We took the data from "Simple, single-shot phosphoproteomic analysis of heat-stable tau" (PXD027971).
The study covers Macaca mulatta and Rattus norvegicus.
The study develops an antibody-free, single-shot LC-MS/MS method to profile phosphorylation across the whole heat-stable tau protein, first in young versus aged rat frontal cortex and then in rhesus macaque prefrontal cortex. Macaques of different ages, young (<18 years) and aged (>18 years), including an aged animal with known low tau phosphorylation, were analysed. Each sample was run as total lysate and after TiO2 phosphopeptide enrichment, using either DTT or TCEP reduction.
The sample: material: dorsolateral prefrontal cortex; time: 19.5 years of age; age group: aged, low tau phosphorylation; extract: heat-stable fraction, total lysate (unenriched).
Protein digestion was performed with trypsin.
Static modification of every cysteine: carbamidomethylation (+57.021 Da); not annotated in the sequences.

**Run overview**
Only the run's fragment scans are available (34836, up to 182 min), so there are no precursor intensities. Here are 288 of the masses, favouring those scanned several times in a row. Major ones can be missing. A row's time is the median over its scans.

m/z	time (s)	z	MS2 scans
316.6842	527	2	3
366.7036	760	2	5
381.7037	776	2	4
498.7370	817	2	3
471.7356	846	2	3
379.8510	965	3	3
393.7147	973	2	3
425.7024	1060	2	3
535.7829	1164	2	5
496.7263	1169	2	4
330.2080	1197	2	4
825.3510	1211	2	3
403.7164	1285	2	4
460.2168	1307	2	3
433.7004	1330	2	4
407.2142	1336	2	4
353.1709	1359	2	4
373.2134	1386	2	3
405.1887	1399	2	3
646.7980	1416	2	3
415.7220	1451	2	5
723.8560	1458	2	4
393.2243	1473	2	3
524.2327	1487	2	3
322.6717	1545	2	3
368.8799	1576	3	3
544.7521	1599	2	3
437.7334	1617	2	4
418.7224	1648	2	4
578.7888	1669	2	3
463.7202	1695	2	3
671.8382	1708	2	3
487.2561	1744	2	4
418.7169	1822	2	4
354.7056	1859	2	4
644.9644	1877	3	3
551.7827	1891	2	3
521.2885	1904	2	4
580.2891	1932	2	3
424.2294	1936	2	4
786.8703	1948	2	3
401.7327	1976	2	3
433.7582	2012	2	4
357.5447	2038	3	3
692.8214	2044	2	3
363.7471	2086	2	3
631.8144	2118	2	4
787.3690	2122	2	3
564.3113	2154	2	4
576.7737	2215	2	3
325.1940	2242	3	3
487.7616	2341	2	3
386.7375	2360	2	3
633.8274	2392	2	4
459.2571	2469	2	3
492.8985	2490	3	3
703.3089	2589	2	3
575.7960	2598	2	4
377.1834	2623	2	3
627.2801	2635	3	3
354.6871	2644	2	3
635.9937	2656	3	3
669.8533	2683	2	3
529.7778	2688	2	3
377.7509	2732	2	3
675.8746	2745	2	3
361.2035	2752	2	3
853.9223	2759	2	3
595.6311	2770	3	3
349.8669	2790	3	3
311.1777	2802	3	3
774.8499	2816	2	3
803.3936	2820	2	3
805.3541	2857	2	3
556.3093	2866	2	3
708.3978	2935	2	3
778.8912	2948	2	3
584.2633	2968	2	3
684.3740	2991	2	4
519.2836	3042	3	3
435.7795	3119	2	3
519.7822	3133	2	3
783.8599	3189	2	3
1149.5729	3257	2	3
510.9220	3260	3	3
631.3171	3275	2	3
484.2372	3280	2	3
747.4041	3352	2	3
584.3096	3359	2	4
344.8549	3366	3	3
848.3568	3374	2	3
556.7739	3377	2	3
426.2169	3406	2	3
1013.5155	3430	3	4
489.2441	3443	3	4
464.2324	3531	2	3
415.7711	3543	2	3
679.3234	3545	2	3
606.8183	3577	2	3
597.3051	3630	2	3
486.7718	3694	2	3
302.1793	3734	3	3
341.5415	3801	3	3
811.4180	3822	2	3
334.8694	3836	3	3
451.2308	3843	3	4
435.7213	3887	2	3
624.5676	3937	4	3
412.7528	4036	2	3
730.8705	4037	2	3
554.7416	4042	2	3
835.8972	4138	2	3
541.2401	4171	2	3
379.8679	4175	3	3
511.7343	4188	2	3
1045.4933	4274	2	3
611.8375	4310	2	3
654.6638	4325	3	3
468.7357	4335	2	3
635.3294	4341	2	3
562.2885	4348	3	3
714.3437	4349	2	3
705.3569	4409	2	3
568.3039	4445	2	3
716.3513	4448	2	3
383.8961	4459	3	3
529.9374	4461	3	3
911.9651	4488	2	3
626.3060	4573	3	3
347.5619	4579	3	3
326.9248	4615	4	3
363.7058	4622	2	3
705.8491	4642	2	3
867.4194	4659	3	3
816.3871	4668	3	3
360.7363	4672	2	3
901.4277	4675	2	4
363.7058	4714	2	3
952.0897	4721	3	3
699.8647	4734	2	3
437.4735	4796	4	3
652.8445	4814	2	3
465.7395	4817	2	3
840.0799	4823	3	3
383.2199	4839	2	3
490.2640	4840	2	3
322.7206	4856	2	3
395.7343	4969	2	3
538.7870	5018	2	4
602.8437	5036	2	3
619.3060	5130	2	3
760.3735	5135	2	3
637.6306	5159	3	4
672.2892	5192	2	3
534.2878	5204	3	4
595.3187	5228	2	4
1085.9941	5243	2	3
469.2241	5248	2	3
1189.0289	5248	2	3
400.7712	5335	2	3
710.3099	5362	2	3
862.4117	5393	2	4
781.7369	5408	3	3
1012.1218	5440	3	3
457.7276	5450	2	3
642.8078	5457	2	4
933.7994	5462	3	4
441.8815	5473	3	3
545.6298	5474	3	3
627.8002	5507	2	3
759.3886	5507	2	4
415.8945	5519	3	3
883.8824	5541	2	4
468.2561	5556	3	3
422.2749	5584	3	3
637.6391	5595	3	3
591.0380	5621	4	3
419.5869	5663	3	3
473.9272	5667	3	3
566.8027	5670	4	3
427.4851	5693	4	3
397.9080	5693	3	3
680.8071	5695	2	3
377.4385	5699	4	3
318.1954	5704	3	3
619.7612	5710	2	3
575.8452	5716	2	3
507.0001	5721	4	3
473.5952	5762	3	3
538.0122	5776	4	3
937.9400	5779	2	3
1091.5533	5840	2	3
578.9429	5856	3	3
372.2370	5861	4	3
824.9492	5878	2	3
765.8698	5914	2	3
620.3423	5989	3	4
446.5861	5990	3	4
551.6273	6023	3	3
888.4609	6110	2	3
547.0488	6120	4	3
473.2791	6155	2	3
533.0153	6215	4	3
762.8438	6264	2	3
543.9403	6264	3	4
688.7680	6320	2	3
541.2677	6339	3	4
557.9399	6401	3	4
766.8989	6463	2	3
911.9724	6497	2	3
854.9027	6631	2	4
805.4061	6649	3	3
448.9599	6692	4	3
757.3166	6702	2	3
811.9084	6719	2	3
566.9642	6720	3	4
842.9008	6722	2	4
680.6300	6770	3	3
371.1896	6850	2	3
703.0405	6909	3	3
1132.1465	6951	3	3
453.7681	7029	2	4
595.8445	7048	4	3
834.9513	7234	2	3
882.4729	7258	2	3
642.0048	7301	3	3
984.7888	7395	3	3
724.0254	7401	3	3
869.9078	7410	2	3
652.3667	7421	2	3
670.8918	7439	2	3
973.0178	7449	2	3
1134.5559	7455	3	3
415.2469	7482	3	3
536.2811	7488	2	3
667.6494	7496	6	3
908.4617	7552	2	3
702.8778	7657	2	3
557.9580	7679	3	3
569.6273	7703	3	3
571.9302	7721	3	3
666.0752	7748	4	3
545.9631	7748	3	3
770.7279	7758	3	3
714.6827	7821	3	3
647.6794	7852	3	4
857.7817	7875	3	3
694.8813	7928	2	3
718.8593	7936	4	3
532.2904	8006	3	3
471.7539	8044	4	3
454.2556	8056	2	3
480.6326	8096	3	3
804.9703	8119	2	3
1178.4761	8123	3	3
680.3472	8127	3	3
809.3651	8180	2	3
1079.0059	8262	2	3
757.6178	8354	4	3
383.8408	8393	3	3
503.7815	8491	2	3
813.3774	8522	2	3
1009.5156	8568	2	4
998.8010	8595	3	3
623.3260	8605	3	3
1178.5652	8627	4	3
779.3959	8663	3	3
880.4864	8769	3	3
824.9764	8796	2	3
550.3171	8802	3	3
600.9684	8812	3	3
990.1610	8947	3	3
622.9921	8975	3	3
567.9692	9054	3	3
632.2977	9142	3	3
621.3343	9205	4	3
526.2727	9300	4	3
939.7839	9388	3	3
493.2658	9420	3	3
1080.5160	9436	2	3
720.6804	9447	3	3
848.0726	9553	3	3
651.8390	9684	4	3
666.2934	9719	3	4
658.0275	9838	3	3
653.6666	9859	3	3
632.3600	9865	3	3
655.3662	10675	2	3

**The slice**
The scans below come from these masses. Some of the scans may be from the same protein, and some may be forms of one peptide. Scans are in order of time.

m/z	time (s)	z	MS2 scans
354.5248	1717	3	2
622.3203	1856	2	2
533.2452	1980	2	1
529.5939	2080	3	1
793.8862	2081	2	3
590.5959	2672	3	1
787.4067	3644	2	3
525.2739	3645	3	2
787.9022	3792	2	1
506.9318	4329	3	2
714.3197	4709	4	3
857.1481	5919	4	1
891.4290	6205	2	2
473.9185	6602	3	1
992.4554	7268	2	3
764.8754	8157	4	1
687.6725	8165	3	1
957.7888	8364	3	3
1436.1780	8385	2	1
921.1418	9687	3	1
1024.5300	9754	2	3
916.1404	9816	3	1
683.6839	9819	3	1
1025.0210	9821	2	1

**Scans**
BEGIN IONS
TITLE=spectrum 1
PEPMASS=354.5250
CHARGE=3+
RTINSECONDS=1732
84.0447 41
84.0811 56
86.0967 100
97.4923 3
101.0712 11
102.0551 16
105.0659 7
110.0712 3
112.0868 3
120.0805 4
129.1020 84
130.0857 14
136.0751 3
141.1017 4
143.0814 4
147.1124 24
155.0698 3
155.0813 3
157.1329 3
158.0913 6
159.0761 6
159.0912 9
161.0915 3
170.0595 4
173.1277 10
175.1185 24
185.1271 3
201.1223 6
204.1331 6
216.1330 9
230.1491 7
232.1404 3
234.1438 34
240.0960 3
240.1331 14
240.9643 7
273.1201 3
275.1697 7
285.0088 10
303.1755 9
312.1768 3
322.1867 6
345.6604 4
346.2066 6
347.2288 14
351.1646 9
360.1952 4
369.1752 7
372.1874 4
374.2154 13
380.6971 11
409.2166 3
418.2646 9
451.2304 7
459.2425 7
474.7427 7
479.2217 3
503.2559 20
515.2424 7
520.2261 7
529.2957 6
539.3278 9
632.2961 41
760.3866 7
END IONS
Peak annotations: 175.1185 -> y1 +R | 232.1404 -> y2 +G | 303.1755 -> y3 +A | 374.2154 -> y4 +A | 503.2559 -> y5 +E | 632.2961 -> y6 +E | 760.3866 -> y7 +K | 380.6971 -> y7++ | 474.7427 -> y9++ +ST | 201.1223 -> b2 +LS | 158.0913 -> y1-NH3 | 372.1874 -> y7-NH3++ | 173.1277 -> a2 | 84.0447 -> Imm-E-H2O | 84.0811 -> Imm-K-NH3 | 86.0967 -> Imm-L/I | 102.0551 -> Imm-E | 112.0868 -> Imm-R-NH3
Interpretation: LSTKEEAAGR
Confidence: confident, 99%

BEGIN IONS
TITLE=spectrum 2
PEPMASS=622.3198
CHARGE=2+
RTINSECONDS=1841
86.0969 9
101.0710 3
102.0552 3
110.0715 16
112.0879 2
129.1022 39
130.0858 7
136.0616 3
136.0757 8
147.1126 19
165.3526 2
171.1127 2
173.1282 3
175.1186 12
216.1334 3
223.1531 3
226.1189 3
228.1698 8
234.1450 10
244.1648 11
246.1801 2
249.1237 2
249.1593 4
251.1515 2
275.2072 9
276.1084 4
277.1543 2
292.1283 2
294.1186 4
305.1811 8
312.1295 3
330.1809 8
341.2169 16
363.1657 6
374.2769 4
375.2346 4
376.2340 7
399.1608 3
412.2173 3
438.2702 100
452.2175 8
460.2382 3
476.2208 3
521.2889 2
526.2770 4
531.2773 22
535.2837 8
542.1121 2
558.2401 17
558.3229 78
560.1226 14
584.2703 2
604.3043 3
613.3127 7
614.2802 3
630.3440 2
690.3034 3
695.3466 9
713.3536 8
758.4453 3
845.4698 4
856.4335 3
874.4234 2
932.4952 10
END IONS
Peak annotations: 147.1126 -> y1 +K | 234.1450 -> y2 +S | 305.1811 -> y3 +A | 531.2773 -> y5 +PE | 630.3440 -> y6 +V | 758.4453 -> y7 +K | 845.4698 -> y8 +S | 932.4952 -> y9 +S | 535.2837 -> y10++ +H | 312.1295 -> b3 +SSH | 399.1608 -> b4 +S | 614.2802 -> b6 +SK | 713.3536 -> b7 +V | 129.1022 -> y1-H2O | 130.0858 -> y1-NH3 | 216.1334 -> y2-H2O | 526.2770 -> y10-H2O++ | 294.1186 -> b3-H2O | 695.3466 -> b7-H2O | 613.3127 -> parent-H2O++ | 102.0552 -> Imm-E | 110.0715 -> Imm-H
Interpretation: SSHSSKVPEASK
Confidence: confident, 99%

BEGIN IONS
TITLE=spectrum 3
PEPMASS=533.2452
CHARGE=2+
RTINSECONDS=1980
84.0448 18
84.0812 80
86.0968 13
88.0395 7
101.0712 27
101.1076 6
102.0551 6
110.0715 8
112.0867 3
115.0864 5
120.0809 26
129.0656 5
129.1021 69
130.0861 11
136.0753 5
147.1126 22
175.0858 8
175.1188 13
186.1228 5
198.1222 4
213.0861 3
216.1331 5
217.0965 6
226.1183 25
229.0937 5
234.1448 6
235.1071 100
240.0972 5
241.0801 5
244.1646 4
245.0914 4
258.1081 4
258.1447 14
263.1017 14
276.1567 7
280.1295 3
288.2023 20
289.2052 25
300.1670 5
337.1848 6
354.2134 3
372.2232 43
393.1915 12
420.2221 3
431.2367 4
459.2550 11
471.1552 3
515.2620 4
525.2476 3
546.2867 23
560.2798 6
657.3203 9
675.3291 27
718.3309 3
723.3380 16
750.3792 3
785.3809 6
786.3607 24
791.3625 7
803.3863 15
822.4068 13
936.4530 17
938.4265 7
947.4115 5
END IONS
Peak annotations: 147.1126 -> y1 +K | 372.2232 -> y3 +PQ | 459.2550 -> y4 +S | 546.2867 -> y5 +S | 675.3291 -> y6 +E | 803.3863 -> y7 +Q | 263.1017 -> b2 +DF | 129.1021 -> y1-H2O | 130.0861 -> y1-NH3 | 258.1447 -> y2-NH3 | 354.2134 -> y3-H2O | 657.3203 -> y6-H2O | 785.3809 -> y7-H2O | 786.3607 -> y7-NH3 | 393.1915 -> y7-H2O++ | 245.0914 -> b2-H2O | 88.0395 -> a1 | 235.1071 -> a2 | 198.1222 -> int. PQ-CO | 226.1183 -> int. PQ | 240.0972 -> int. QE-H2O | 258.1081 -> int. QE | 84.0448 -> Imm-E-H2O | 84.0812 -> Imm-K-NH3 | 101.0712 -> Imm-Q | 101.1076 -> Imm-K | 102.0551 -> Imm-E | 120.0809 -> Imm-F
Interpretation: DFQESSPQK
Confidence: confident, 99%

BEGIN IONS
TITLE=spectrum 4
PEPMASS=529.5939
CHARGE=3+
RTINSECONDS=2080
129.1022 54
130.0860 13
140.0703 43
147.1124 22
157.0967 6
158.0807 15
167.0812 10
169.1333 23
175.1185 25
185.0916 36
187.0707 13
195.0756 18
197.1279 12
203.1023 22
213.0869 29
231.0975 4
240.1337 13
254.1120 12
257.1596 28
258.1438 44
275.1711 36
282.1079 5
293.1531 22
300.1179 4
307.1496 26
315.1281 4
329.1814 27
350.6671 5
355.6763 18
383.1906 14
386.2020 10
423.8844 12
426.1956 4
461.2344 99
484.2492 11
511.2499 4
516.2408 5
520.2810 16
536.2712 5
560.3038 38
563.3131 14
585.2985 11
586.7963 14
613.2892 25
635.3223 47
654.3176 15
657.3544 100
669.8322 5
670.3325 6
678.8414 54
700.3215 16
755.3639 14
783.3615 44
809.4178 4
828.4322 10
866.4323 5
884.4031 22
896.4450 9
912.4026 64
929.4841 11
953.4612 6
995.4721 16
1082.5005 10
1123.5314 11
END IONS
Peak annotations: 147.1124 -> y1 +K | 275.1711 -> y2 +Q | 461.2344 -> y4 +GE | 560.3038 -> y5 +V | 657.3544 -> y6 +P | 329.1814 -> y6++ | 536.2712 -> y9++ +REE | 586.7963 -> y10++ +T | 635.3223 -> y11++ +P | 423.8844 -> y11+++ | 678.8414 -> y12++ +S | 231.0975 -> b2 +ET | 129.1022 -> y1-H2O | 130.0860 -> y1-NH3 | 257.1596 -> y2-H2O | 258.1438 -> y2-NH3 | 386.2020 -> y3-H2O | 669.8322 -> y12-H2O++ | 670.3325 -> y12-NH3++ | 213.0869 -> b2-H2O | 300.1179 -> b3-H2O | 654.3176 -> b6-H2O | 783.3615 -> b7-H2O | 912.4026 -> b8-H2O | 203.1023 -> a2 | 157.0967 -> int. VG | 167.0812 -> int. SP-H2O | 169.1333 -> int. PV-CO | 185.0916 -> int. SP | 187.0707 -> int. GE | 197.1279 -> int. PV | 315.1281 -> int. GEQ | 383.1906 -> int. EPVG | 484.2492 -> int. PTRE | 511.2499 -> int. PVGEQ | 516.2408 -> int. TREE | 613.2892 -> int. PTREE
Interpretation: ETSPTREEPVGEQK
Confidence: confident, 99%

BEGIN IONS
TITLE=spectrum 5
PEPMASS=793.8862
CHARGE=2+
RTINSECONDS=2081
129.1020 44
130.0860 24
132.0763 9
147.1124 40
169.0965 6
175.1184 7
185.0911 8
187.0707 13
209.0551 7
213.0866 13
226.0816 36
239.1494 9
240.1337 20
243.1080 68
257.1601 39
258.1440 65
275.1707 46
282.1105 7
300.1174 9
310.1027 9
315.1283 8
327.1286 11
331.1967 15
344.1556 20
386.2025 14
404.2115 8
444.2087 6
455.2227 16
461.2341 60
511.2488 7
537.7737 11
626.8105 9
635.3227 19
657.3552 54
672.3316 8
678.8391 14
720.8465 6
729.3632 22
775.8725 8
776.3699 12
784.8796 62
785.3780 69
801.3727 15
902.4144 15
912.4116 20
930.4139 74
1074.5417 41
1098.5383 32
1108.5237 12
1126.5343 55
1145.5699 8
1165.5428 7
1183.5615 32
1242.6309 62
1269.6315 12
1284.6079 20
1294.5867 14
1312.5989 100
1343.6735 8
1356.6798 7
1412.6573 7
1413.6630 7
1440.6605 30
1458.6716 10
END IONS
The same neutral mass as scan 4, at another charge and at about the same time. The peaks in common include that scan's y1, y2, y4, y6, y11++ and y12++.
Peak annotations: 147.1124 -> y1 +K | 275.1707 -> y2 +Q | 404.2115 -> y3 +E | 461.2341 -> y4 +G | 657.3552 -> y6 +PV | 1269.6315 -> y11 | 635.3227 -> y11++ | 1356.6798 -> y12 +S | 678.8391 -> y12++ | 729.3632 -> y13++ +T | 672.3316 -> b6 | 801.3727 -> b7 +E | 930.4139 -> b8 +E | 1126.5343 -> b10 +PV | 1183.5615 -> b11 +G | 1312.5989 -> b12 +E | 1440.6605 -> b13 +Q | 129.1020 -> y1-H2O | 130.0860 -> y1-NH3 | 257.1601 -> y2-H2O | 258.1440 -> y2-NH3 | 386.2025 -> y3-H2O | 444.2087 -> y4-NH3 | 626.8105 -> y11-NH3++ | 213.0866 -> b2-H2O | 300.1174 -> b3-H2O | 912.4116 -> b8-H2O | 1108.5237 -> b10-H2O | 1165.5428 -> b11-H2O | 1294.5867 -> b12-H2O | 902.4144 -> a8 | 1098.5383 -> a10 | 1284.6079 -> a12 | 1412.6573 -> a13 | 784.8796 -> parent-H2O++ | 785.3780 -> parent-NH3++ | 185.0911 -> int. SP | 187.0707 -> int. GE | 315.1283 -> int. GEQ | 511.2488 -> int. PVGEQ | 1413.6630 -> a13 iso1
Interpretation: ETSPTREEPVGEQK
Confidence: confident, 99%

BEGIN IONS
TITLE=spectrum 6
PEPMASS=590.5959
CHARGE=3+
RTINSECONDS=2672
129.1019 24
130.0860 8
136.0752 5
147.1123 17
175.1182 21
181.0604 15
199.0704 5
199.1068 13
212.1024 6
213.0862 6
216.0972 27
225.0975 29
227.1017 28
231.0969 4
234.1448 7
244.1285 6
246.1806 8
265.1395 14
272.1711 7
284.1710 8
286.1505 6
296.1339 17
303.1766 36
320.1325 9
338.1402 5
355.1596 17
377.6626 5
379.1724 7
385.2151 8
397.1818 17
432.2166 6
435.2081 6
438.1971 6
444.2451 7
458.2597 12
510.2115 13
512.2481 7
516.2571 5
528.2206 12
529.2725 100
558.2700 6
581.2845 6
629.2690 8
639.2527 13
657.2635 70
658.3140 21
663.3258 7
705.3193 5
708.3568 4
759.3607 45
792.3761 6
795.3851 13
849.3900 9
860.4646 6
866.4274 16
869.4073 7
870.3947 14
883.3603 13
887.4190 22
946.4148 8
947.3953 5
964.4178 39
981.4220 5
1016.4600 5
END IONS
Peak annotations: 175.1182 -> y1 +R | 303.1766 -> y2 +Q | 432.2166 -> y3 +E | 529.2725 -> y4 +P | 265.1395 -> y4++ | 658.3140 -> y5 +E | 759.3607 -> y6 +T | 887.4190 -> y7 +Q | 1016.4600 -> y8 +E | 225.0975 -> b2 +SH | 296.1339 -> b3 +A | 397.1818 -> b4 +T | 528.2206 -> b5 +M | 657.2635 -> b6 +E | 377.6626 -> b7++ +P | 883.3603 -> b8 +E | 286.1505 -> y2-NH3 | 512.2481 -> y4-NH3 | 869.4073 -> y7-H2O | 870.3947 -> y7-NH3 | 435.2081 -> y7-H2O++ | 379.1724 -> b4-H2O | 510.2115 -> b5-H2O | 639.2527 -> b6-H2O | 320.1325 -> b6-H2O++ | 629.2690 -> a6 | 199.1068 -> int. EP-CO | 213.0862 -> int. TE-H2O | 227.1017 -> int. EP | 231.0969 -> int. TE | 355.1596 -> int. PEQ
Interpretation: SHATMEPEQTEPEQR
Confidence: confident, 99%

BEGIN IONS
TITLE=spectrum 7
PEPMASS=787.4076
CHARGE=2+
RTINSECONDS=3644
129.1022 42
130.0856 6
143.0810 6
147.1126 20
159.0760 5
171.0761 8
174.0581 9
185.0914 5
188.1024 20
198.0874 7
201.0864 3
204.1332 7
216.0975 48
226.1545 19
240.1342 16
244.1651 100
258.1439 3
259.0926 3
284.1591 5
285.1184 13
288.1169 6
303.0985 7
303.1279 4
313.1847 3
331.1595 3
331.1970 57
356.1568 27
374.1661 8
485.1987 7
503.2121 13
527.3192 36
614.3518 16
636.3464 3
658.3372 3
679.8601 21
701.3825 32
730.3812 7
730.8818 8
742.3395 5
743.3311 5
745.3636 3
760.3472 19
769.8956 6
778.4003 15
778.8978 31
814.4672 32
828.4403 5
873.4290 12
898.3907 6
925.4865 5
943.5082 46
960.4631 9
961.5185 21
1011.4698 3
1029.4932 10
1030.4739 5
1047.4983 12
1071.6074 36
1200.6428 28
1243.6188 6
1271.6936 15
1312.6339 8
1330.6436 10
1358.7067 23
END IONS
Peak annotations: 147.1126 -> y1 +K | 244.1651 -> y2 +P | 331.1970 -> y3 +S | 527.3192 -> y5 +PV | 614.3518 -> y6 +S | 701.3825 -> y7 +S | 814.4672 -> y8 +L | 943.5082 -> y9 +E | 1071.6074 -> y10 +K | 1200.6428 -> y11 +E | 1271.6936 -> y12 +A | 636.3464 -> y12++ | 1358.7067 -> y13 +S | 679.8601 -> y13++ | 730.3812 -> y14++ +T | 216.0975 -> b2 +NT | 303.1279 -> b3 +S | 374.1661 -> b4 +A | 503.2121 -> b5 +E | 760.3472 -> b7 +KE | 873.4290 -> b8 +L | 960.4631 -> b9 +S | 1047.4983 -> b10 +S | 1243.6188 -> b12 +PV | 1330.6436 -> b13 +S | 129.1022 -> y1-H2O | 130.0856 -> y1-NH3 | 226.1545 -> y2-H2O | 313.1847 -> y3-H2O | 925.4865 -> y9-H2O | 198.0874 -> b2-H2O | 285.1184 -> b3-H2O | 356.1568 -> b4-H2O | 485.1987 -> b5-H2O | 742.3395 -> b7-H2O | 1029.4932 -> b10-H2O | 1030.4739 -> b10-NH3 | 1312.6339 -> b13-H2O | 188.1024 -> a2 | 778.4003 -> parent-H2O++ | 778.8978 -> parent-NH3++ | 159.0760 -> int. SA | 185.0914 -> int. SP | 201.0864 -> int. AE | 240.1342 -> int. EK-H2O | 258.1439 -> int. EK | 284.1591 -> int. SPV | 288.1169 -> int. SAE | 730.8818 -> y14++ iso1
Interpretation: NTSAEKELSSPVSPK
Confidence: confident, 99%

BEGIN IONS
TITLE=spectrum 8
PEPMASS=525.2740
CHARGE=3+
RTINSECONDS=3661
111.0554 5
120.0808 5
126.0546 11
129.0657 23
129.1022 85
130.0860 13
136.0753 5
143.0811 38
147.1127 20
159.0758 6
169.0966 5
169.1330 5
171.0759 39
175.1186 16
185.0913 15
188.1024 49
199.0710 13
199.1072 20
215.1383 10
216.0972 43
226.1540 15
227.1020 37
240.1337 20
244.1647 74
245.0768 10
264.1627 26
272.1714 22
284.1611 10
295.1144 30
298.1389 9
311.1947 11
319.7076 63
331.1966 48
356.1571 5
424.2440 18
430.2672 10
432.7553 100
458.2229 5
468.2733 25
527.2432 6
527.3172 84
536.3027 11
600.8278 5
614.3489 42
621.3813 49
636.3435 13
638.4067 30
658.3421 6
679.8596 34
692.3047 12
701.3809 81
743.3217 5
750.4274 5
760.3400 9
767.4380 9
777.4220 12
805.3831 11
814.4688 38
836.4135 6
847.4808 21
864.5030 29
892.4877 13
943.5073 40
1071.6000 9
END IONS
Same neutral mass as scan 7, in a different charge state and at about the same time. Recurring here: that scan's y5, y6, y7, y8, y9, y10, y12++ and y13++.
Peak annotations: 147.1127 -> y1 +K | 244.1647 -> y2 +P | 331.1966 -> y3 +S | 430.2672 -> y4 +V | 527.3172 -> y5 +P | 264.1627 -> y5++ | 614.3489 -> y6 +S | 701.3809 -> y7 +S | 814.4688 -> y8 +L | 943.5073 -> y9 +E | 1071.6000 -> y10 +K | 536.3027 -> y10++ | 600.8278 -> y11++ +E | 636.3435 -> y12++ +A | 679.8596 -> y13++ +S | 216.0972 -> b2 +NT | 760.3400 -> b7 | 129.1022 -> y1-H2O | 130.0860 -> y1-NH3 | 226.1540 -> y2-H2O | 199.0710 -> b2-NH3 | 356.1571 -> b4-H2O | 743.3217 -> b7-NH3 | 188.1024 -> a2 | 159.0758 -> int. SA | 185.0913 -> int. SP | 284.1611 -> int. SPV | 458.2229 -> int. AEKE
Interpretation: NTSAEKELSSPVSPK
Confidence: confident, 99%

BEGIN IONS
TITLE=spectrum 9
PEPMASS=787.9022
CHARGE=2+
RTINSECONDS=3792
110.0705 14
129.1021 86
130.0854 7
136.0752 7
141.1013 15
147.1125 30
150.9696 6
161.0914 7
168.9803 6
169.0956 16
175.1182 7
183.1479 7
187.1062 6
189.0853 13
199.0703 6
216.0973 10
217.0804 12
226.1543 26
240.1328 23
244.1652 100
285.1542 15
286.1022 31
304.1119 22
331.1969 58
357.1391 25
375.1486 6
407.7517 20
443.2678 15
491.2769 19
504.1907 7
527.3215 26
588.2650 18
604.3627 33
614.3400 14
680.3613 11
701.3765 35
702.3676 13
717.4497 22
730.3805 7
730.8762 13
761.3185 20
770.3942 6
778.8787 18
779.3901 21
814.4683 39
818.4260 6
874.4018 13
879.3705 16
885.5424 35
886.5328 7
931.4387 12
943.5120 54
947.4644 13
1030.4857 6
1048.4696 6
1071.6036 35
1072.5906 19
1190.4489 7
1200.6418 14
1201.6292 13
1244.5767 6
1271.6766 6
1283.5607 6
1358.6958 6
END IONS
Compared with scan 7, the neutral mass is about 0.99 Da heavier. Recurring here: scan 7's y7, y8, y9, y10, y11, y12, y13 and y14++. Moved by the same mass: scan 7's b2 to 217.0804, b3 to 304.1119, b4 to 375.1486, b5 to 504.1907, b7 to 761.3185.
Peak annotations: 147.1125 -> y1 +K | 244.1652 -> y2 +P | 331.1969 -> y3 +S | 527.3215 -> y5 +PV | 614.3400 -> y6 +S | 701.3765 -> y7 +S | 814.4683 -> y8 +L | 943.5120 -> y9 +E | 1071.6036 -> y10 +K | 1200.6418 -> y11 +E | 1271.6766 -> y12 +A | 1358.6958 -> y13 +S | 730.3805 -> y14++ +T | 217.0804 -> b2 +N(+0.98)T | 304.1119 -> b3 +S | 375.1486 -> b4 +A | 504.1907 -> b5 +E | 761.3185 -> b7 +KE | 874.4018 -> b8 +L | 1048.4696 -> b10 +SS | 1244.5767 -> b12 +PV | 129.1021 -> y1-H2O | 130.0854 -> y1-NH3 | 226.1543 -> y2-H2O | 199.0703 -> b2-H2O | 286.1022 -> b3-H2O | 357.1391 -> b4-H2O | 1030.4857 -> b10-H2O | 189.0853 -> a2 | 778.8787 -> parent-H2O++ | 779.3901 -> parent-NH3++ | 169.0956 -> int. VS-H2O | 187.1062 -> int. VS
Interpretation: N(+0.98)TSAEKELSSPVSPK
Confidence: confident, 99%

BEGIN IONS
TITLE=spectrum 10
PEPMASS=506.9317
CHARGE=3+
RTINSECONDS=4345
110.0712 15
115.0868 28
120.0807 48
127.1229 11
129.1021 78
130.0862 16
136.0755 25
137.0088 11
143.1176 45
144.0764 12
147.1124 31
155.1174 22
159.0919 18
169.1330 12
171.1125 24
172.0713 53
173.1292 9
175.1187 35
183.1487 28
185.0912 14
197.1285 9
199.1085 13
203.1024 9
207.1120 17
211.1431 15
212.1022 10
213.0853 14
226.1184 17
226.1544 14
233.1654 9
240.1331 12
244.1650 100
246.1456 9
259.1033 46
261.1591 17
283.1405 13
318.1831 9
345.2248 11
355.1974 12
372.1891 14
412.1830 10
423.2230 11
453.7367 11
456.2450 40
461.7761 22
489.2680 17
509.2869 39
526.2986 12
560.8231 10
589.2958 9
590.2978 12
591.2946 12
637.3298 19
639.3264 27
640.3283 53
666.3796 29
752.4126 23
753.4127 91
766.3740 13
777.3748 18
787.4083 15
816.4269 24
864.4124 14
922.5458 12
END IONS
Peak annotations: 147.1124 -> y1 +K | 244.1650 -> y2 +P | 456.2450 -> y4 +PD | 666.3796 -> y6 +PI | 753.4127 -> y7 +S | 197.1285 -> b2 +VP | 355.1974 -> b4 +SA | 637.3298 -> b7 +PGQ | 766.3740 -> b8 +E | 129.1021 -> y1-H2O | 130.0862 -> y1-NH3 | 226.1544 -> y2-H2O | 169.1330 -> a2 | 226.1184 -> int. APG | 283.1405 -> int. PGQ | 412.1830 -> int. PGQE | 423.2230 -> int. PIPD
Interpretation: VPSAPGQESPIPDPK
Confidence: confident, 99%

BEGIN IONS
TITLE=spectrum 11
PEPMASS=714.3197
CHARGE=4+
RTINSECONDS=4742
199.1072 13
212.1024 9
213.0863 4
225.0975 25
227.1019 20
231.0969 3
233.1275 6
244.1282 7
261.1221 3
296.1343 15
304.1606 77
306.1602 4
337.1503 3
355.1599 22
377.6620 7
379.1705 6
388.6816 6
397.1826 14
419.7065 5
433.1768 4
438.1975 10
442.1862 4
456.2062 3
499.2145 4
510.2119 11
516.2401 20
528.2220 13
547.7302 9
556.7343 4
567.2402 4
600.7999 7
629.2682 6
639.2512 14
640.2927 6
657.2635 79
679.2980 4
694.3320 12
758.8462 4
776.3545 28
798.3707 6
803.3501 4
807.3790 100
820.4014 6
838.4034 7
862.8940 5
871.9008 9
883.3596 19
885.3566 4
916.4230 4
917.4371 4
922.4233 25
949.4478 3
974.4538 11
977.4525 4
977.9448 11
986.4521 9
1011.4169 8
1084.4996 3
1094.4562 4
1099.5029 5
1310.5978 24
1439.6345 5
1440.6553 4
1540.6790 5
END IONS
Relative to scan 6, this peptide measures about 1084.48 Da heavier. The peaks in common include that scan's b2, b3, b4, b5, b6, b7++ and b8. Moved by the same mass, divided by the ion's charge: scan 6's y4++ to 807.3790 (y13++ here).
Peak annotations: 304.1606 -> y2 +ER | 516.2401 -> y4 +PD | 679.2980 -> y5 +Y | 776.3545 -> y6 +P | 388.6816 -> y6++ | 974.4538 -> y8 +PT | 694.3320 -> y11++ +QRE | 758.8462 -> y12++ +E | 807.3790 -> y13++ +P | 871.9008 -> y14++ +E | 922.4233 -> y15++ +T | 986.4521 -> y16++ +Q | 1099.5029 -> y18++ +PE | 225.0975 -> b2 +SH | 296.1343 -> b3 +A | 397.1826 -> b4 +T | 528.2220 -> b5 +M | 657.2635 -> b6 +E | 377.6620 -> b7++ +P | 883.3596 -> b8 +E | 442.1862 -> b8++ | 1011.4169 -> b9 +Q | 556.7343 -> b10++ +T | 499.2145 -> y4-NH3 | 798.3707 -> y13-H2O++ | 862.8940 -> y14-H2O++ | 977.4525 -> y16-H2O++ | 977.9448 -> y16-NH3++ | 379.1705 -> b4-H2O | 510.2119 -> b5-H2O | 639.2512 -> b6-H2O | 433.1768 -> b8-H2O++ | 1094.4562 -> b10-H2O | 547.7302 -> b10-H2O++ | 629.2682 -> a6 | 199.1072 -> int. PT | 213.0863 -> int. PD | 227.1019 -> int. EP | 231.0969 -> int. TE | 233.1275 -> int. PY-CO | 261.1221 -> int. PY | 337.1503 -> int. PEQ-H2O | 355.1599 -> int. PEQ | 456.2062 -> int. PEQT
Interpretation: SHATMEPEQTEPEQREPTPYPDER
Confidence: confident, 99%

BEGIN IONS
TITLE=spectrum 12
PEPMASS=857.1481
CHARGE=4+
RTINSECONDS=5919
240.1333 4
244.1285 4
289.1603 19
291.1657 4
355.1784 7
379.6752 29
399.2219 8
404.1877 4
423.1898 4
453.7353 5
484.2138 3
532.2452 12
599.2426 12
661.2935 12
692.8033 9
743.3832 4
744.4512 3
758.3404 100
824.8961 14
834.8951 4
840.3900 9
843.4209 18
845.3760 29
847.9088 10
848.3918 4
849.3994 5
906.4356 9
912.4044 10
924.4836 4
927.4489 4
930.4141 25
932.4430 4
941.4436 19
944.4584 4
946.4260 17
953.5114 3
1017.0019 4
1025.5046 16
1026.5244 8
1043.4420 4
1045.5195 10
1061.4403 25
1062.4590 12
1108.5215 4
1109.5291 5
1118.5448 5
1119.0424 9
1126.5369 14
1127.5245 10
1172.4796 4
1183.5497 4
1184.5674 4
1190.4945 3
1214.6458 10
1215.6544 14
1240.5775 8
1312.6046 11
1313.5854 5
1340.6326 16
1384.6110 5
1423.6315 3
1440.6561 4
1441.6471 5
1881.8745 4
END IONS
Against scan 5, the neutral mass is about 1838.81 Da heavier. Shared peaks include that scan's b8, b10, b11, b12 and b13.
Peak annotations: 289.1603 -> y2 +NR | 404.1877 -> y3 +D | 532.2452 -> y4 +Q | 661.2935 -> y5 +E | 758.3404 -> y6 +P | 379.6752 -> y6++ | 845.3760 -> y7 +S | 423.1898 -> y7++ | 946.4260 -> y8 +T | 1061.4403 -> y9 +D | 1190.4945 -> y10 +E | 930.4141 -> b8 | 1126.5369 -> b10 +PV | 1183.5497 -> b11 +G | 1312.6046 -> b12 +E | 1440.6561 -> b13 +Q | 849.3994 -> b15++ +KE | 1025.5046 -> b19++ | 1118.5448 -> b20++ +W | 1240.5775 -> b22++ +ED | 1043.4420 -> y9-H2O | 1172.4796 -> y10-H2O | 912.4044 -> b8-H2O | 1108.5215 -> b10-H2O | 1423.6315 -> b13-NH3 | 840.3900 -> b15-H2O++ | 1017.0019 -> b19-NH3++ | 240.1333 -> int. APA | 355.1784 -> int. PAW | 484.2138 -> int. PAWE | 599.2426 -> int. PAWED | 1109.5291 -> b10-H2O iso1 | 1119.0424 -> b20++ iso1 | 1441.6471 -> b13 iso1
Interpretation: ETSPTREEPVGEQKELAPAWEDTSPEQDNR
Confidence: confident, 99%

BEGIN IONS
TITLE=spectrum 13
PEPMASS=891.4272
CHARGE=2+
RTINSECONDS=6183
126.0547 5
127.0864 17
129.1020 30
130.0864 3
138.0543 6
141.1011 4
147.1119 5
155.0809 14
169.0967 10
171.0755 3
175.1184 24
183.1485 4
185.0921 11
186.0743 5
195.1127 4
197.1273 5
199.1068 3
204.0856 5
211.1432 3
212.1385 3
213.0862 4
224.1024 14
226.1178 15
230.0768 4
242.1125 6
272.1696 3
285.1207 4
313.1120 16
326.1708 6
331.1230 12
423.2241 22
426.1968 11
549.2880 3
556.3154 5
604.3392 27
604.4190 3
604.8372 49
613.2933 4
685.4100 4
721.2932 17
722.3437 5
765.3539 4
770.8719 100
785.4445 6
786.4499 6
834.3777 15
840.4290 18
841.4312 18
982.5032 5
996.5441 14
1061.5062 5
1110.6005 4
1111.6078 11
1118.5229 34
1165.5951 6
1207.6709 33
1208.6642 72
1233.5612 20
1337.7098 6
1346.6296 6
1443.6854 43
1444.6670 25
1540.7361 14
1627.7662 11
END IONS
Peak annotations: 175.1184 -> y1 +R | 721.2932 -> y6 | 834.3777 -> y7 +L | 1061.5062 -> y9 +NI | 1118.5229 -> y10 +G | 1346.6296 -> y12 +LN(+0.98) | 1443.6854 -> y13 +P | 722.3437 -> y13++ | 1540.7361 -> y14 +P | 770.8719 -> y14++ | 1627.7662 -> y15 +S | 155.0809 -> b2 +GP | 242.1125 -> b3 +S | 224.1024 -> b3-H2O | 127.0864 -> a2 | 326.1708 -> int. PLN(+0.98) | 423.2241 -> int. PPLN(+0.98)
Interpretation: GPSPPLN(+0.98)GNILSCSPDR
Confidence: confident, 99%

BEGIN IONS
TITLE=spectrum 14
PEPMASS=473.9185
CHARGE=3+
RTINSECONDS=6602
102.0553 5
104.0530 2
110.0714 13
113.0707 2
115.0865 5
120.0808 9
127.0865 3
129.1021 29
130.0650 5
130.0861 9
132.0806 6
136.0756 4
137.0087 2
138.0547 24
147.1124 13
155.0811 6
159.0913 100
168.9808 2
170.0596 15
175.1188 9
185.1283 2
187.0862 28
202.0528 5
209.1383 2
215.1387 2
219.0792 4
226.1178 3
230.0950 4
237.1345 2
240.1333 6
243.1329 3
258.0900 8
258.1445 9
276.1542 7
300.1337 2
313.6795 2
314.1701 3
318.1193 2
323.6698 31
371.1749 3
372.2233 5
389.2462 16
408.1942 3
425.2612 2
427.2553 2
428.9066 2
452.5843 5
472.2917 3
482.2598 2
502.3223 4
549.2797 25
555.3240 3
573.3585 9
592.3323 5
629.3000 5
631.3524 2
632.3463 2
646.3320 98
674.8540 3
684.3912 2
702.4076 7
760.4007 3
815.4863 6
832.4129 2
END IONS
Peak annotations: 147.1124 -> y1 +K | 276.1542 -> y2 +E | 502.3223 -> y4 +LL | 573.3585 -> y5 +A | 702.4076 -> y6 +E | 815.4863 -> y7 +L | 472.2917 -> y8++ +K | 674.8540 -> y11++ +M(+15.99)EE | 219.0792 -> b2 +AM(+15.99) | 129.1021 -> y1-H2O | 130.0861 -> y1-NH3 | 258.1445 -> y2-H2O | 684.3912 -> y6-H2O | 592.3323 -> y10-H2O++ | 155.0811 -> b2-CH4SO | 452.5843 -> parent-CH4SO+++ | 102.0553 -> Imm-E | 104.0530 -> Imm-M
Interpretation: AM(+15.99)EEKLEALLEK
Confidence: confident, 99%

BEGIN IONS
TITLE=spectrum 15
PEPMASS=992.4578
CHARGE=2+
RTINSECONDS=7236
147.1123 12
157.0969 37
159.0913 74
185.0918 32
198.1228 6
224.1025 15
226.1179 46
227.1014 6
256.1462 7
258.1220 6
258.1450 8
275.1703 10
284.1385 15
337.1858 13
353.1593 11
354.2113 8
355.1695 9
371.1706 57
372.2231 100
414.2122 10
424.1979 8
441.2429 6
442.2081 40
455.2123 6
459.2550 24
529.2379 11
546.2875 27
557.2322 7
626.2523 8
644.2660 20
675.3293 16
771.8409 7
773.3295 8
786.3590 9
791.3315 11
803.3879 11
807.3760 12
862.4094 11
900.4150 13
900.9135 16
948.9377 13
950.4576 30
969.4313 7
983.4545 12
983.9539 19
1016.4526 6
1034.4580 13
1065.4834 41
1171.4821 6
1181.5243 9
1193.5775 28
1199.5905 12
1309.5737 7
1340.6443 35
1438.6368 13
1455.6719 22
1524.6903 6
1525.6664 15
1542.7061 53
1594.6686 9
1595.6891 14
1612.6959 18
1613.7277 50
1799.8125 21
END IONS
Compared with scan 3, this peptide measures about 918.43 Da heavier. Recurring here: that scan's y1, y3, y4, y5, y6 and y7. Moved by the same mass: that scan's b2 to 1181.5243 (b10 here).
Peak annotations: 147.1123 -> y1 +K | 275.1703 -> y2 +Q | 372.2231 -> y3 +P | 459.2550 -> y4 +S | 546.2875 -> y5 +S | 675.3293 -> y6 +E | 803.3879 -> y7 +Q | 950.4576 -> y8 +F | 1065.4834 -> y9 +D | 1193.5775 -> y10 +K | 1340.6443 -> y11 +F | 1455.6719 -> y12 +D | 1542.7061 -> y13 +S | 1613.7277 -> y14 +A | 807.3760 -> y14++ | 1799.8125 -> y15 +W | 900.4150 -> y15++ | 948.9377 -> y16++ +P | 185.0918 -> b2 +SP | 371.1706 -> b3 +W | 442.2081 -> b4 +A | 529.2379 -> b5 +S | 644.2660 -> b6 +D | 791.3315 -> b7 +F | 1034.4580 -> b9 +KD | 1181.5243 -> b10 +F | 1309.5737 -> b11 +Q | 1438.6368 -> b12 +E | 1525.6664 -> b13 +S | 1612.6959 -> b14 +S | 258.1450 -> y2-NH3 | 354.2113 -> y3-H2O | 441.2429 -> y4-H2O | 786.3590 -> y7-NH3 | 1524.6903 -> y13-H2O | 353.1593 -> b3-H2O | 424.1979 -> b4-H2O | 626.2523 -> b6-H2O | 773.3295 -> b7-H2O | 1016.4526 -> b9-H2O | 1594.6686 -> b14-H2O | 157.0969 -> a2 | 414.2122 -> a4 | 983.4545 -> parent-H2O++ | 198.1228 -> int. PQ-CO | 226.1179 -> int. PQ | 256.1462 -> int. PW-CO | 258.1220 -> int. WA | 284.1385 -> int. PW | 557.2322 -> int. PWASD | 159.0913 -> Imm-W | 900.9135 -> y15++ iso1 | 983.9539 -> parent-H2O++ iso1
Interpretation: SPWASDFKDFQESSPQK
Confidence: confident, 99%

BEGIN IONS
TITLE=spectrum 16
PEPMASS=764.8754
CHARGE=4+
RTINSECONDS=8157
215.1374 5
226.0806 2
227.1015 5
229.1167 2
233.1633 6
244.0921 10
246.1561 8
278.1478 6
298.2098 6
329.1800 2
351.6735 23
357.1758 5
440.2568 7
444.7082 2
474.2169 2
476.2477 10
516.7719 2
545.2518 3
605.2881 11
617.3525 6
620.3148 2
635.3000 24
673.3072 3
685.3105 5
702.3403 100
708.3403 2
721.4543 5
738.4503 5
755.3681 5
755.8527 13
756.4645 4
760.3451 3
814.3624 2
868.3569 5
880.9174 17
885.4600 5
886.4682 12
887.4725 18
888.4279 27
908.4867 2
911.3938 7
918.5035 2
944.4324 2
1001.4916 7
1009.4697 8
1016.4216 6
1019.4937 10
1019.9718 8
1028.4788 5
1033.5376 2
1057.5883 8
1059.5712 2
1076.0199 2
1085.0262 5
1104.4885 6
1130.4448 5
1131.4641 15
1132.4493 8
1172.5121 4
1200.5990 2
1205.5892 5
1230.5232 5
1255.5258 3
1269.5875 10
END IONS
Peak annotations: 246.1561 -> y2 +AR | 476.2477 -> y4 +TE | 605.2881 -> y5 +E | 702.3403 -> y6 +P | 351.6735 -> y6++ | 888.4279 -> y7 +W | 444.7082 -> y7++ | 1001.4916 -> y8 +L | 474.2169 -> b4 | 545.2518 -> b5 +A | 673.3072 -> b6 +Q | 760.3451 -> b7 +S | 944.4324 -> b9 +PS | 880.9174 -> b17++ | 1028.4788 -> b20++ +PPT | 1085.0262 -> b21++ +L | 685.3105 -> y6-NH3 | 1019.4937 -> b20-H2O++ | 1019.9718 -> b20-NH3++ | 1076.0199 -> b21-H2O++ | 215.1374 -> int. TL | 227.1015 -> int. PE | 329.1800 -> int. KEA
Interpretation: SEKEAQSPSPPHPISMGPPTLWPETEAR
Confidence: probable, 90%

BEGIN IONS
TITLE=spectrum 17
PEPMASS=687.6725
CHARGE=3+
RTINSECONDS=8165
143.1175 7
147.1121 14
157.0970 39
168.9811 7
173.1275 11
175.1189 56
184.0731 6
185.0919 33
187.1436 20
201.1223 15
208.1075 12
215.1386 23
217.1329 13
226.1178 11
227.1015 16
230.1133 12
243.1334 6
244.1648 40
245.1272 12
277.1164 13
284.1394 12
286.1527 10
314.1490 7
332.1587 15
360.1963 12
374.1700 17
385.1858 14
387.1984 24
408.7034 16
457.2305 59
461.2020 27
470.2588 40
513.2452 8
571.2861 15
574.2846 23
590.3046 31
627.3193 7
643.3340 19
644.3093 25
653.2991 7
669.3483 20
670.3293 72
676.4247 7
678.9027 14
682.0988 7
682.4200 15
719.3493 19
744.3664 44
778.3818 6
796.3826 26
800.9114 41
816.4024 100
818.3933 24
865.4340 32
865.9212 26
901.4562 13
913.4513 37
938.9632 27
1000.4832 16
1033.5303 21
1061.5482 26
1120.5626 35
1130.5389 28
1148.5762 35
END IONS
Peak annotations: no assignments
Interpretation: not identified

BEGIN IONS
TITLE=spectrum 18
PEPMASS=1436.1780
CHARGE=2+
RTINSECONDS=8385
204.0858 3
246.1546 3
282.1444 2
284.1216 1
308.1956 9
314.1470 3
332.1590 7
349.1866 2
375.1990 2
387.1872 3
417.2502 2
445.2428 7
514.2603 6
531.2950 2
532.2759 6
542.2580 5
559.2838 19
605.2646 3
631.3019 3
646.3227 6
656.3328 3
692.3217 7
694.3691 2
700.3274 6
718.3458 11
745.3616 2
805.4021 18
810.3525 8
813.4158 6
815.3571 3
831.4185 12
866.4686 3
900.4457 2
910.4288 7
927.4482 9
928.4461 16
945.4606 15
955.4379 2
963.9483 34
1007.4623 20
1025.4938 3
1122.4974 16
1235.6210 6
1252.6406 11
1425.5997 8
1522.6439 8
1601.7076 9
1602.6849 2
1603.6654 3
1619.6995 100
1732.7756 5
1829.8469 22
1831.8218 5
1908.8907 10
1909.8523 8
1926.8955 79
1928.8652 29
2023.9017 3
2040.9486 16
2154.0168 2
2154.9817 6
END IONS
Peak annotations: 246.1546 -> y2 +AR | 375.1990 -> y3 +E | 692.3217 -> y6 +STE | 805.4021 -> y7 +L | 1007.4623 -> y9 +SD | 1122.4974 -> y10 +D | 1425.5997 -> y13 +STD | 1522.6439 -> y14 +P | 1619.6995 -> y15 +P | 810.3525 -> y15++ | 1732.7756 -> y16 +L | 1829.8469 -> y17 +P | 1926.8955 -> y18 +P | 963.9483 -> y18++ | 2040.9486 -> y19 +N | 2154.0168 -> y20 +L | 387.1872 -> b4 | 718.3458 -> b7 +PSF | 831.4185 -> b8 +L | 945.4606 -> b9 +N | 1252.6406 -> b12 +PPL | 1601.7076 -> y15-H2O | 1602.6849 -> y15-NH3 | 1908.8907 -> y18-H2O | 1909.8523 -> y18-NH3 | 955.4379 -> y18-NH3++ | 2023.9017 -> y19-NH3 | 282.1444 -> b3-H2O | 700.3274 -> b7-H2O | 813.4158 -> b8-H2O | 927.4482 -> b9-H2O | 928.4461 -> b9-NH3 | 1025.4938 -> b10-NH3 | 1235.6210 -> b12-NH3 | 308.1956 -> int. PPL | 314.1470 -> int. PSF-H2O | 332.1590 -> int. PSF | 445.2428 -> int. PSFL | 559.2838 -> int. PSFLN
Interpretation: GELSPSFLNPPLPPSTDDSDLSTEEAR
Confidence: confident, 99%

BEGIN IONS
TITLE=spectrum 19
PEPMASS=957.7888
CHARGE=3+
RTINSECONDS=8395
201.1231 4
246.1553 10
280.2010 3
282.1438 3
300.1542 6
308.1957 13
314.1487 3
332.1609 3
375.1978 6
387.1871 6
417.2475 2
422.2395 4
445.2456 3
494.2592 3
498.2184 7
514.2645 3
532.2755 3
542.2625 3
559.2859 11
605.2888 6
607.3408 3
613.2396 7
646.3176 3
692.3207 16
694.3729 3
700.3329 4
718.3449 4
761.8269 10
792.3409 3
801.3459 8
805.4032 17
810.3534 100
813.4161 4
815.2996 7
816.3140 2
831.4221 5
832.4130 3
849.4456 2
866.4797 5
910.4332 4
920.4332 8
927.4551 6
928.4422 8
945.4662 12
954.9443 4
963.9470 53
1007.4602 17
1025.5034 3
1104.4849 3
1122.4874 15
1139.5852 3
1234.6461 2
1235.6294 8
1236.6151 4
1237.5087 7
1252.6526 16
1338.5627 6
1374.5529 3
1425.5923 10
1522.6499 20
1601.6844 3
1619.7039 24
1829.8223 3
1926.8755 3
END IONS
The same neutral mass as scan 18, at another charge and at about the same time. The peaks in common include that scan's y10, y13, y14, y15, y15++, y17, y18 and y18++.
Peak annotations: 246.1553 -> y2 +AR | 375.1978 -> y3 +E | 605.2888 -> y5 +TE | 692.3207 -> y6 +S | 805.4032 -> y7 +L | 920.4332 -> y8 +D | 1007.4602 -> y9 +S | 1122.4874 -> y10 +D | 1237.5087 -> y11 +D | 1338.5627 -> y12 +T | 1425.5923 -> y13 +S | 1522.6499 -> y14 +P | 761.8269 -> y14++ | 1619.7039 -> y15 +P | 810.3534 -> y15++ | 1829.8223 -> y17 +PL | 1926.8755 -> y18 +P | 963.9470 -> y18++ | 300.1542 -> b3 +GEL | 387.1871 -> b4 +S | 718.3449 -> b7 +PSF | 831.4221 -> b8 +L | 945.4662 -> b9 +N | 1252.6526 -> b12 +PPL | 1104.4849 -> y10-H2O | 1601.6844 -> y15-H2O | 801.3459 -> y15-H2O++ | 954.9443 -> y18-H2O++ | 282.1438 -> b3-H2O | 700.3329 -> b7-H2O | 813.4161 -> b8-H2O | 927.4551 -> b9-H2O | 928.4422 -> b9-NH3 | 1234.6461 -> b12-H2O | 1235.6294 -> b12-NH3 | 201.1231 -> int. LS | 308.1957 -> int. PPL | 314.1487 -> int. PSF-H2O | 332.1609 -> int. PSF | 422.2395 -> int. LNPP | 445.2456 -> int. PSFL | 498.2184 -> int. PPSTD | 559.2859 -> int. PSFLN
Interpretation: GELSPSFLNPPLPPSTDDSDLSTEEAR
Confidence: confident, 99%

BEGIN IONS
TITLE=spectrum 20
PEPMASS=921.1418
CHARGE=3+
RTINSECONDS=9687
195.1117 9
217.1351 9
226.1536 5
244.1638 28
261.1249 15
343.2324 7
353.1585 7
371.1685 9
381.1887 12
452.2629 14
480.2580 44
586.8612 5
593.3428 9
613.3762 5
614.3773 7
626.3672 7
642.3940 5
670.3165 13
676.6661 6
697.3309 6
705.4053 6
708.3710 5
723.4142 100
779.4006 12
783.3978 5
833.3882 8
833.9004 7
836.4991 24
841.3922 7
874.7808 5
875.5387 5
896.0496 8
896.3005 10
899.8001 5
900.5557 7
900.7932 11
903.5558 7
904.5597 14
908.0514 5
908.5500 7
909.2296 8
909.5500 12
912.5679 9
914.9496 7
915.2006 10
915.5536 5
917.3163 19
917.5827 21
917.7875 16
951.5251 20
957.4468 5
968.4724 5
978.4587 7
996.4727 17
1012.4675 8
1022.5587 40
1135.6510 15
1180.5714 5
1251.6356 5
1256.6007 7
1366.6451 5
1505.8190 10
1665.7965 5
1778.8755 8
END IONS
Peak annotations: 244.1638 -> y2 +PK | 343.2324 -> y3 +V | 626.3672 -> y5 +PW | 723.4142 -> y6 +P | 836.4991 -> y7 +I | 951.5251 -> y8 +D | 1022.5587 -> y9 +A | 1135.6510 -> y10 +L | 1505.8190 -> y13 +PSW | 261.1249 -> b2 +LM(+15.99) | 957.4468 -> b8 | 1256.6007 -> b11 +PTT | 226.1536 -> y2-H2O | 697.3309 -> b6-NH3 | 899.8001 -> parent-CH4SO+++ | 353.1585 -> int. PSW-H2O | 371.1685 -> int. PSW | 381.1887 -> int. PPW | 480.2580 -> int. PPWV | 670.3165 -> int. PTTPSW
Interpretation: LM(+15.99)PPMKNEPTTPSWLADIPPWVPK
Confidence: probable, 85%

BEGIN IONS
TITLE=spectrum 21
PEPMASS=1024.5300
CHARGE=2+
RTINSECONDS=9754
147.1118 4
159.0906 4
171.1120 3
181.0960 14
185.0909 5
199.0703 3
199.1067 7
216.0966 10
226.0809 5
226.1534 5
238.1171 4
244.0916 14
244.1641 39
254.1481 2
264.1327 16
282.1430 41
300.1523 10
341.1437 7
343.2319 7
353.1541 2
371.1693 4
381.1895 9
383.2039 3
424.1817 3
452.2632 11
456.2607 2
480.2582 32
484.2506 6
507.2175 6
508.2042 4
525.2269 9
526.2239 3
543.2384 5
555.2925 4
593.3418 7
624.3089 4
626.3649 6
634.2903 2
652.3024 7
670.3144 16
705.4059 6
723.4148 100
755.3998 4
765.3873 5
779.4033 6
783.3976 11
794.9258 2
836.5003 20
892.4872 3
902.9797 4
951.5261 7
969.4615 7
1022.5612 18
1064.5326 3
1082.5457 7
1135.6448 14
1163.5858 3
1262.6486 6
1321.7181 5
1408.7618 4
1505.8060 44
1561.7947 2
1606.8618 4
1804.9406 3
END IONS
Compared with scan 20, the neutral mass is about 713.36 Da lighter. The peaks in common include that scan's y3, y5, y6, y7, y8, y9, y10 and y13. Moved by the same mass: scan 20's b8 to 244.0916 (b2 here), b11 to 543.2384 (b5 here).
Peak annotations: 147.1118 -> y1 +K | 244.1641 -> y2 +P | 343.2319 -> y3 +V | 626.3649 -> y5 +PW | 723.4148 -> y6 +P | 836.5003 -> y7 +I | 951.5261 -> y8 +D | 1022.5612 -> y9 +A | 1135.6448 -> y10 +L | 1321.7181 -> y11 +W | 1408.7618 -> y12 +S | 1505.8060 -> y13 +P | 1606.8618 -> y14 +T | 1804.9406 -> y16 +PT | 902.9797 -> y16++ | 244.0916 -> b2 +NE | 341.1437 -> b3 +P | 543.2384 -> b5 +TT | 226.1534 -> y2-H2O | 794.9258 -> y14-H2O++ | 226.0809 -> b2-H2O | 424.1817 -> b4-H2O | 525.2269 -> b5-H2O | 216.0966 -> a2 | 171.1120 -> int. PT-CO | 181.0960 -> int. PT-H2O | 185.0909 -> int. PS | 199.1067 -> int. PT | 282.1430 -> int. PTT-H2O | 300.1523 -> int. PTT | 371.1693 -> int. PSW | 381.1895 -> int. PPW | 383.2039 -> int. PWV | 480.2582 -> int. PPWV | 484.2506 -> int. PSWL | 555.2925 -> int. PSWLA | 670.3144 -> int. PTTPSW | 159.0906 -> Imm-W
Interpretation: NEPTTPSWLADIPPWVPK
Confidence: confident, 99%

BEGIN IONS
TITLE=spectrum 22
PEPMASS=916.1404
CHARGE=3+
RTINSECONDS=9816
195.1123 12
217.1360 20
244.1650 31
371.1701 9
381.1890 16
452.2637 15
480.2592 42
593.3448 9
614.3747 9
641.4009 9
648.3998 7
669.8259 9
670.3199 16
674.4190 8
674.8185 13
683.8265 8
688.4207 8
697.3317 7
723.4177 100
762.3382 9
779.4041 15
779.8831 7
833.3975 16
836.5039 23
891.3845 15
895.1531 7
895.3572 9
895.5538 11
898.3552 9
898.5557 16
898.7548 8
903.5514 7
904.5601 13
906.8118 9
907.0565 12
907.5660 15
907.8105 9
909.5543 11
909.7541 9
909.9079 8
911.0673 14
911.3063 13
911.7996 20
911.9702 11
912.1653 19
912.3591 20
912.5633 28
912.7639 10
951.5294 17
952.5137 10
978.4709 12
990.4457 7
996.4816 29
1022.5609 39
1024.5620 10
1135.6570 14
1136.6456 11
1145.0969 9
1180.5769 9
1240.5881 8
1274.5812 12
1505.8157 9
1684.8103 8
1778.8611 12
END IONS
Peak annotations: 244.1650 -> y2 +PK | 723.4177 -> y6 | 836.5039 -> y7 +I | 951.5294 -> y8 +D | 1022.5609 -> y9 +A | 1135.6570 -> y10 +L | 1505.8157 -> y13 +PSW | 1145.0969 -> y20-H2O++ | 217.1360 -> a2 | 371.1701 -> int. PSW | 381.1890 -> int. PPW | 480.2592 -> int. PPWV | 670.3199 -> int. PTTPSW | 697.3317 -> int. PPMKNE
Interpretation: LMPPMKNEPTTPSWLADIPPWVPK with an M+1 precursor
Confidence: possible, 50%
Not ruled out: LMPPMKN(+0.98)EPTTPSWLADIPPWVPK (unlikely, 35%)
The 1 Da shift has two readings: isotope or deamidation.

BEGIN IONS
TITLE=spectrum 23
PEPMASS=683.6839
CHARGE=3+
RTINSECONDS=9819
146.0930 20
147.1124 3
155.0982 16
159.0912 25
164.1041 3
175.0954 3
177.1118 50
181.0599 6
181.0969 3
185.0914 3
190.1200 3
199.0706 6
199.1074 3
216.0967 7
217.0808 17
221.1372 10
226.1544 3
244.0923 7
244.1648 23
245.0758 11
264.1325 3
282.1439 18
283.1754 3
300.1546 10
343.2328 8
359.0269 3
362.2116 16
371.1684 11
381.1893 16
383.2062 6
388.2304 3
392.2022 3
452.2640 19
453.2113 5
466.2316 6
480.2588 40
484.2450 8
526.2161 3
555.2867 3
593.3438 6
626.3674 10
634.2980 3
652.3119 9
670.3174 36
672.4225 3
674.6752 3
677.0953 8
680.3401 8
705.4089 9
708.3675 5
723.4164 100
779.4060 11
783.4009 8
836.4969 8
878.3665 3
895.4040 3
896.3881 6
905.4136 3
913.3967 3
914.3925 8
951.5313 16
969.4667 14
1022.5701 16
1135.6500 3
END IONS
Compared with scan 21, the neutral mass is about 0.98 Da heavier. Shared peaks include scan 21's y2, y3, y5, y6, y7, y8, y9 and y10. Moved by the same mass: scan 21's b2 to 245.0758.
Peak annotations: 147.1124 -> y1 +K | 244.1648 -> y2 +P | 343.2328 -> y3 +V | 626.3674 -> y5 +PW | 723.4164 -> y6 +P | 362.2116 -> y6++ | 836.4969 -> y7 +I | 951.5313 -> y8 +D | 1022.5701 -> y9 +A | 1135.6500 -> y10 +L | 245.0758 -> b2 +N(+0.98)E | 914.3925 -> b8 | 226.1544 -> y2-H2O | 526.2161 -> b5-H2O | 217.0808 -> a2 | 282.1439 -> int. PTT-H2O | 300.1546 -> int. PTT | 371.1684 -> int. PSW | 381.1893 -> int. PPW | 383.2062 -> int. PWV | 480.2588 -> int. PPWV | 555.2867 -> int. PSWLA | 670.3174 -> int. PTTPSW | 159.0912 -> Imm-W
Interpretation: N(+0.98)EPTTPSWLADIPPWVPK
Confidence: probable, 90%

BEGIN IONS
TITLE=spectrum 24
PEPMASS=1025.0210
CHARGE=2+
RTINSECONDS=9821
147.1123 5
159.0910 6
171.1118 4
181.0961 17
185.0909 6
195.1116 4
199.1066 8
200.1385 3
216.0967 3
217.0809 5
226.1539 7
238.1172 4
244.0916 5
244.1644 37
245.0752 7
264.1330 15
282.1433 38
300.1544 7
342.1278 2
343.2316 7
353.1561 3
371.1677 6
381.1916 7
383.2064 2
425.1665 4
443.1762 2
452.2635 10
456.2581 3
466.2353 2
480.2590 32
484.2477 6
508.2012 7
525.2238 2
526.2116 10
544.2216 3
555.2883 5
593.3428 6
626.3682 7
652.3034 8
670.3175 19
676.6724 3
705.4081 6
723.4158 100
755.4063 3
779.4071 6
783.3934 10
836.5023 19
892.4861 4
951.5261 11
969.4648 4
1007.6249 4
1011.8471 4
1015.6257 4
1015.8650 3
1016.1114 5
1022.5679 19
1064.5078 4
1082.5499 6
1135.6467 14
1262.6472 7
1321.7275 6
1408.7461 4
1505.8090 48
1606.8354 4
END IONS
Same neutral mass as scan 23, in a different charge state and at about the same time. Shared peaks include scan 23's y2, y3, y5, y6, y7, y8, y9 and y10.
Peak annotations: 147.1123 -> y1 +K | 244.1644 -> y2 +P | 343.2316 -> y3 +V | 626.3682 -> y5 +PW | 723.4158 -> y6 +P | 836.5023 -> y7 +I | 951.5261 -> y8 +D | 1022.5679 -> y9 +A | 1135.6467 -> y10 +L | 1321.7275 -> y11 +W | 1408.7461 -> y12 +S | 1505.8090 -> y13 +P | 245.0752 -> b2 +N(+0.98)E | 342.1278 -> b3 +P | 443.1762 -> b4 +T | 544.2216 -> b5 +T | 226.1539 -> y2-H2O | 425.1665 -> b4-H2O | 526.2116 -> b5-H2O | 217.0809 -> a2 | 171.1118 -> int. PT-CO | 181.0961 -> int. PT-H2O | 185.0909 -> int. PS | 195.1116 -> int. PP | 199.1066 -> int. PT | 282.1433 -> int. PTT-H2O | 300.1544 -> int. PTT | 371.1677 -> int. PSW | 381.1916 -> int. PPW | 383.2064 -> int. PWV | 480.2590 -> int. PPWV | 555.2883 -> int. PSWLA | 670.3175 -> int. PTTPSW | 159.0910 -> Imm-W
Interpretation: N(+0.98)EPTTPSWLADIPPWVPK
Confidence: probable, 95%

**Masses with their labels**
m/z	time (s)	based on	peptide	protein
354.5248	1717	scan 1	LSTKEEAAGR	Microtubule associated protein 1A (G7MX09)
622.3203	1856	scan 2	SSHSSKVPEASK	Microtubule associated protein 1A (G7MX09)
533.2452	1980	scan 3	DFQESSPQK	Microtubule associated protein 1A (G7MX09)
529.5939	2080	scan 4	ETSPTREEPVGEQK	Microtubule associated protein 1A (G7MX09)
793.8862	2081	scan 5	ETSPTREEPVGEQK	Microtubule associated protein 1A (G7MX09)
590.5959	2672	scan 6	SHATMEPEQTEPEQR	Microtubule associated protein 1A (G7MX09)
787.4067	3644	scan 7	NTSAEKELSSPVSPK	Microtubule associated protein 1A (G7MX09)
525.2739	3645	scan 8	NTSAEKELSSPVSPK	Microtubule associated protein 1A (G7MX09)
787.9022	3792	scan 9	N(+0.98)TSAEKELSSPVSPK	Microtubule associated protein 1A (G7MX09)
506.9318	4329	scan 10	VPSAPGQESPIPDPK	Microtubule associated protein 1A (G7MX09)
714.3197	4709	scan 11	SHATMEPEQTEPEQREPTPYPDER	Microtubule associated protein 1A (G7MX09)
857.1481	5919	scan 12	ETSPTREEPVGEQKELAPAWEDTSPEQDNR	Microtubule associated protein 1A (G7MX09)
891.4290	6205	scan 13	GPSPPLN(+0.98)GNILSCSPDR	Microtubule associated protein 1A (G7MX09)
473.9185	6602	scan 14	AM(+15.99)EEKLEALLEK	Microtubule associated protein 1A (G7MX09)
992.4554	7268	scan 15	SPWASDFKDFQESSPQK	Microtubule associated protein 1A (G7MX09)
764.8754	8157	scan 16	SEKEAQSPSPPHPISMGPPTLWPETEAR	Microtubule associated protein 1A (G7MX09)
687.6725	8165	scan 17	no label	-
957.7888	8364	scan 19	GELSPSFLNPPLPPSTDDSDLSTEEAR	Microtubule associated protein 1A (G7MX09)
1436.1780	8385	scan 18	GELSPSFLNPPLPPSTDDSDLSTEEAR	Microtubule associated protein 1A (G7MX09)
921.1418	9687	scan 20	LM(+15.99)PPMKNEPTTPSWLADIPPWVPK	Microtubule associated protein 1A (G7MX09)
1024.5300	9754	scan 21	NEPTTPSWLADIPPWVPK	Microtubule associated protein 1A (G7MX09)
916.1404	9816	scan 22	LMPPMKNEPTTPSWLADIPPWVPK with an M+1 precursor (uncertain)	Microtubule associated protein 1A (G7MX09)
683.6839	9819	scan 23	N(+0.98)EPTTPSWLADIPPWVPK	Microtubule associated protein 1A (G7MX09)
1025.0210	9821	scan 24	N(+0.98)EPTTPSWLADIPPWVPK	Microtubule associated protein 1A (G7MX09)

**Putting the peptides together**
- Scans 1, 2, 3, 4, 5, 6, 7, 8, 9, 10, 11, 12, 13, 14, 15, 16, 18, 19, 20, 21, 22, 23 and 24: 16 peptides of Microtubule associated protein 1A (EGK_17426, G7MX09). These scans cover residues 1887-1898, 1933-1962, 2030-2046, 2091-2129, 2209-2244, 2281-2305, 2353-2369, 2399-2426 and 2727-2753 of its 2992 residues.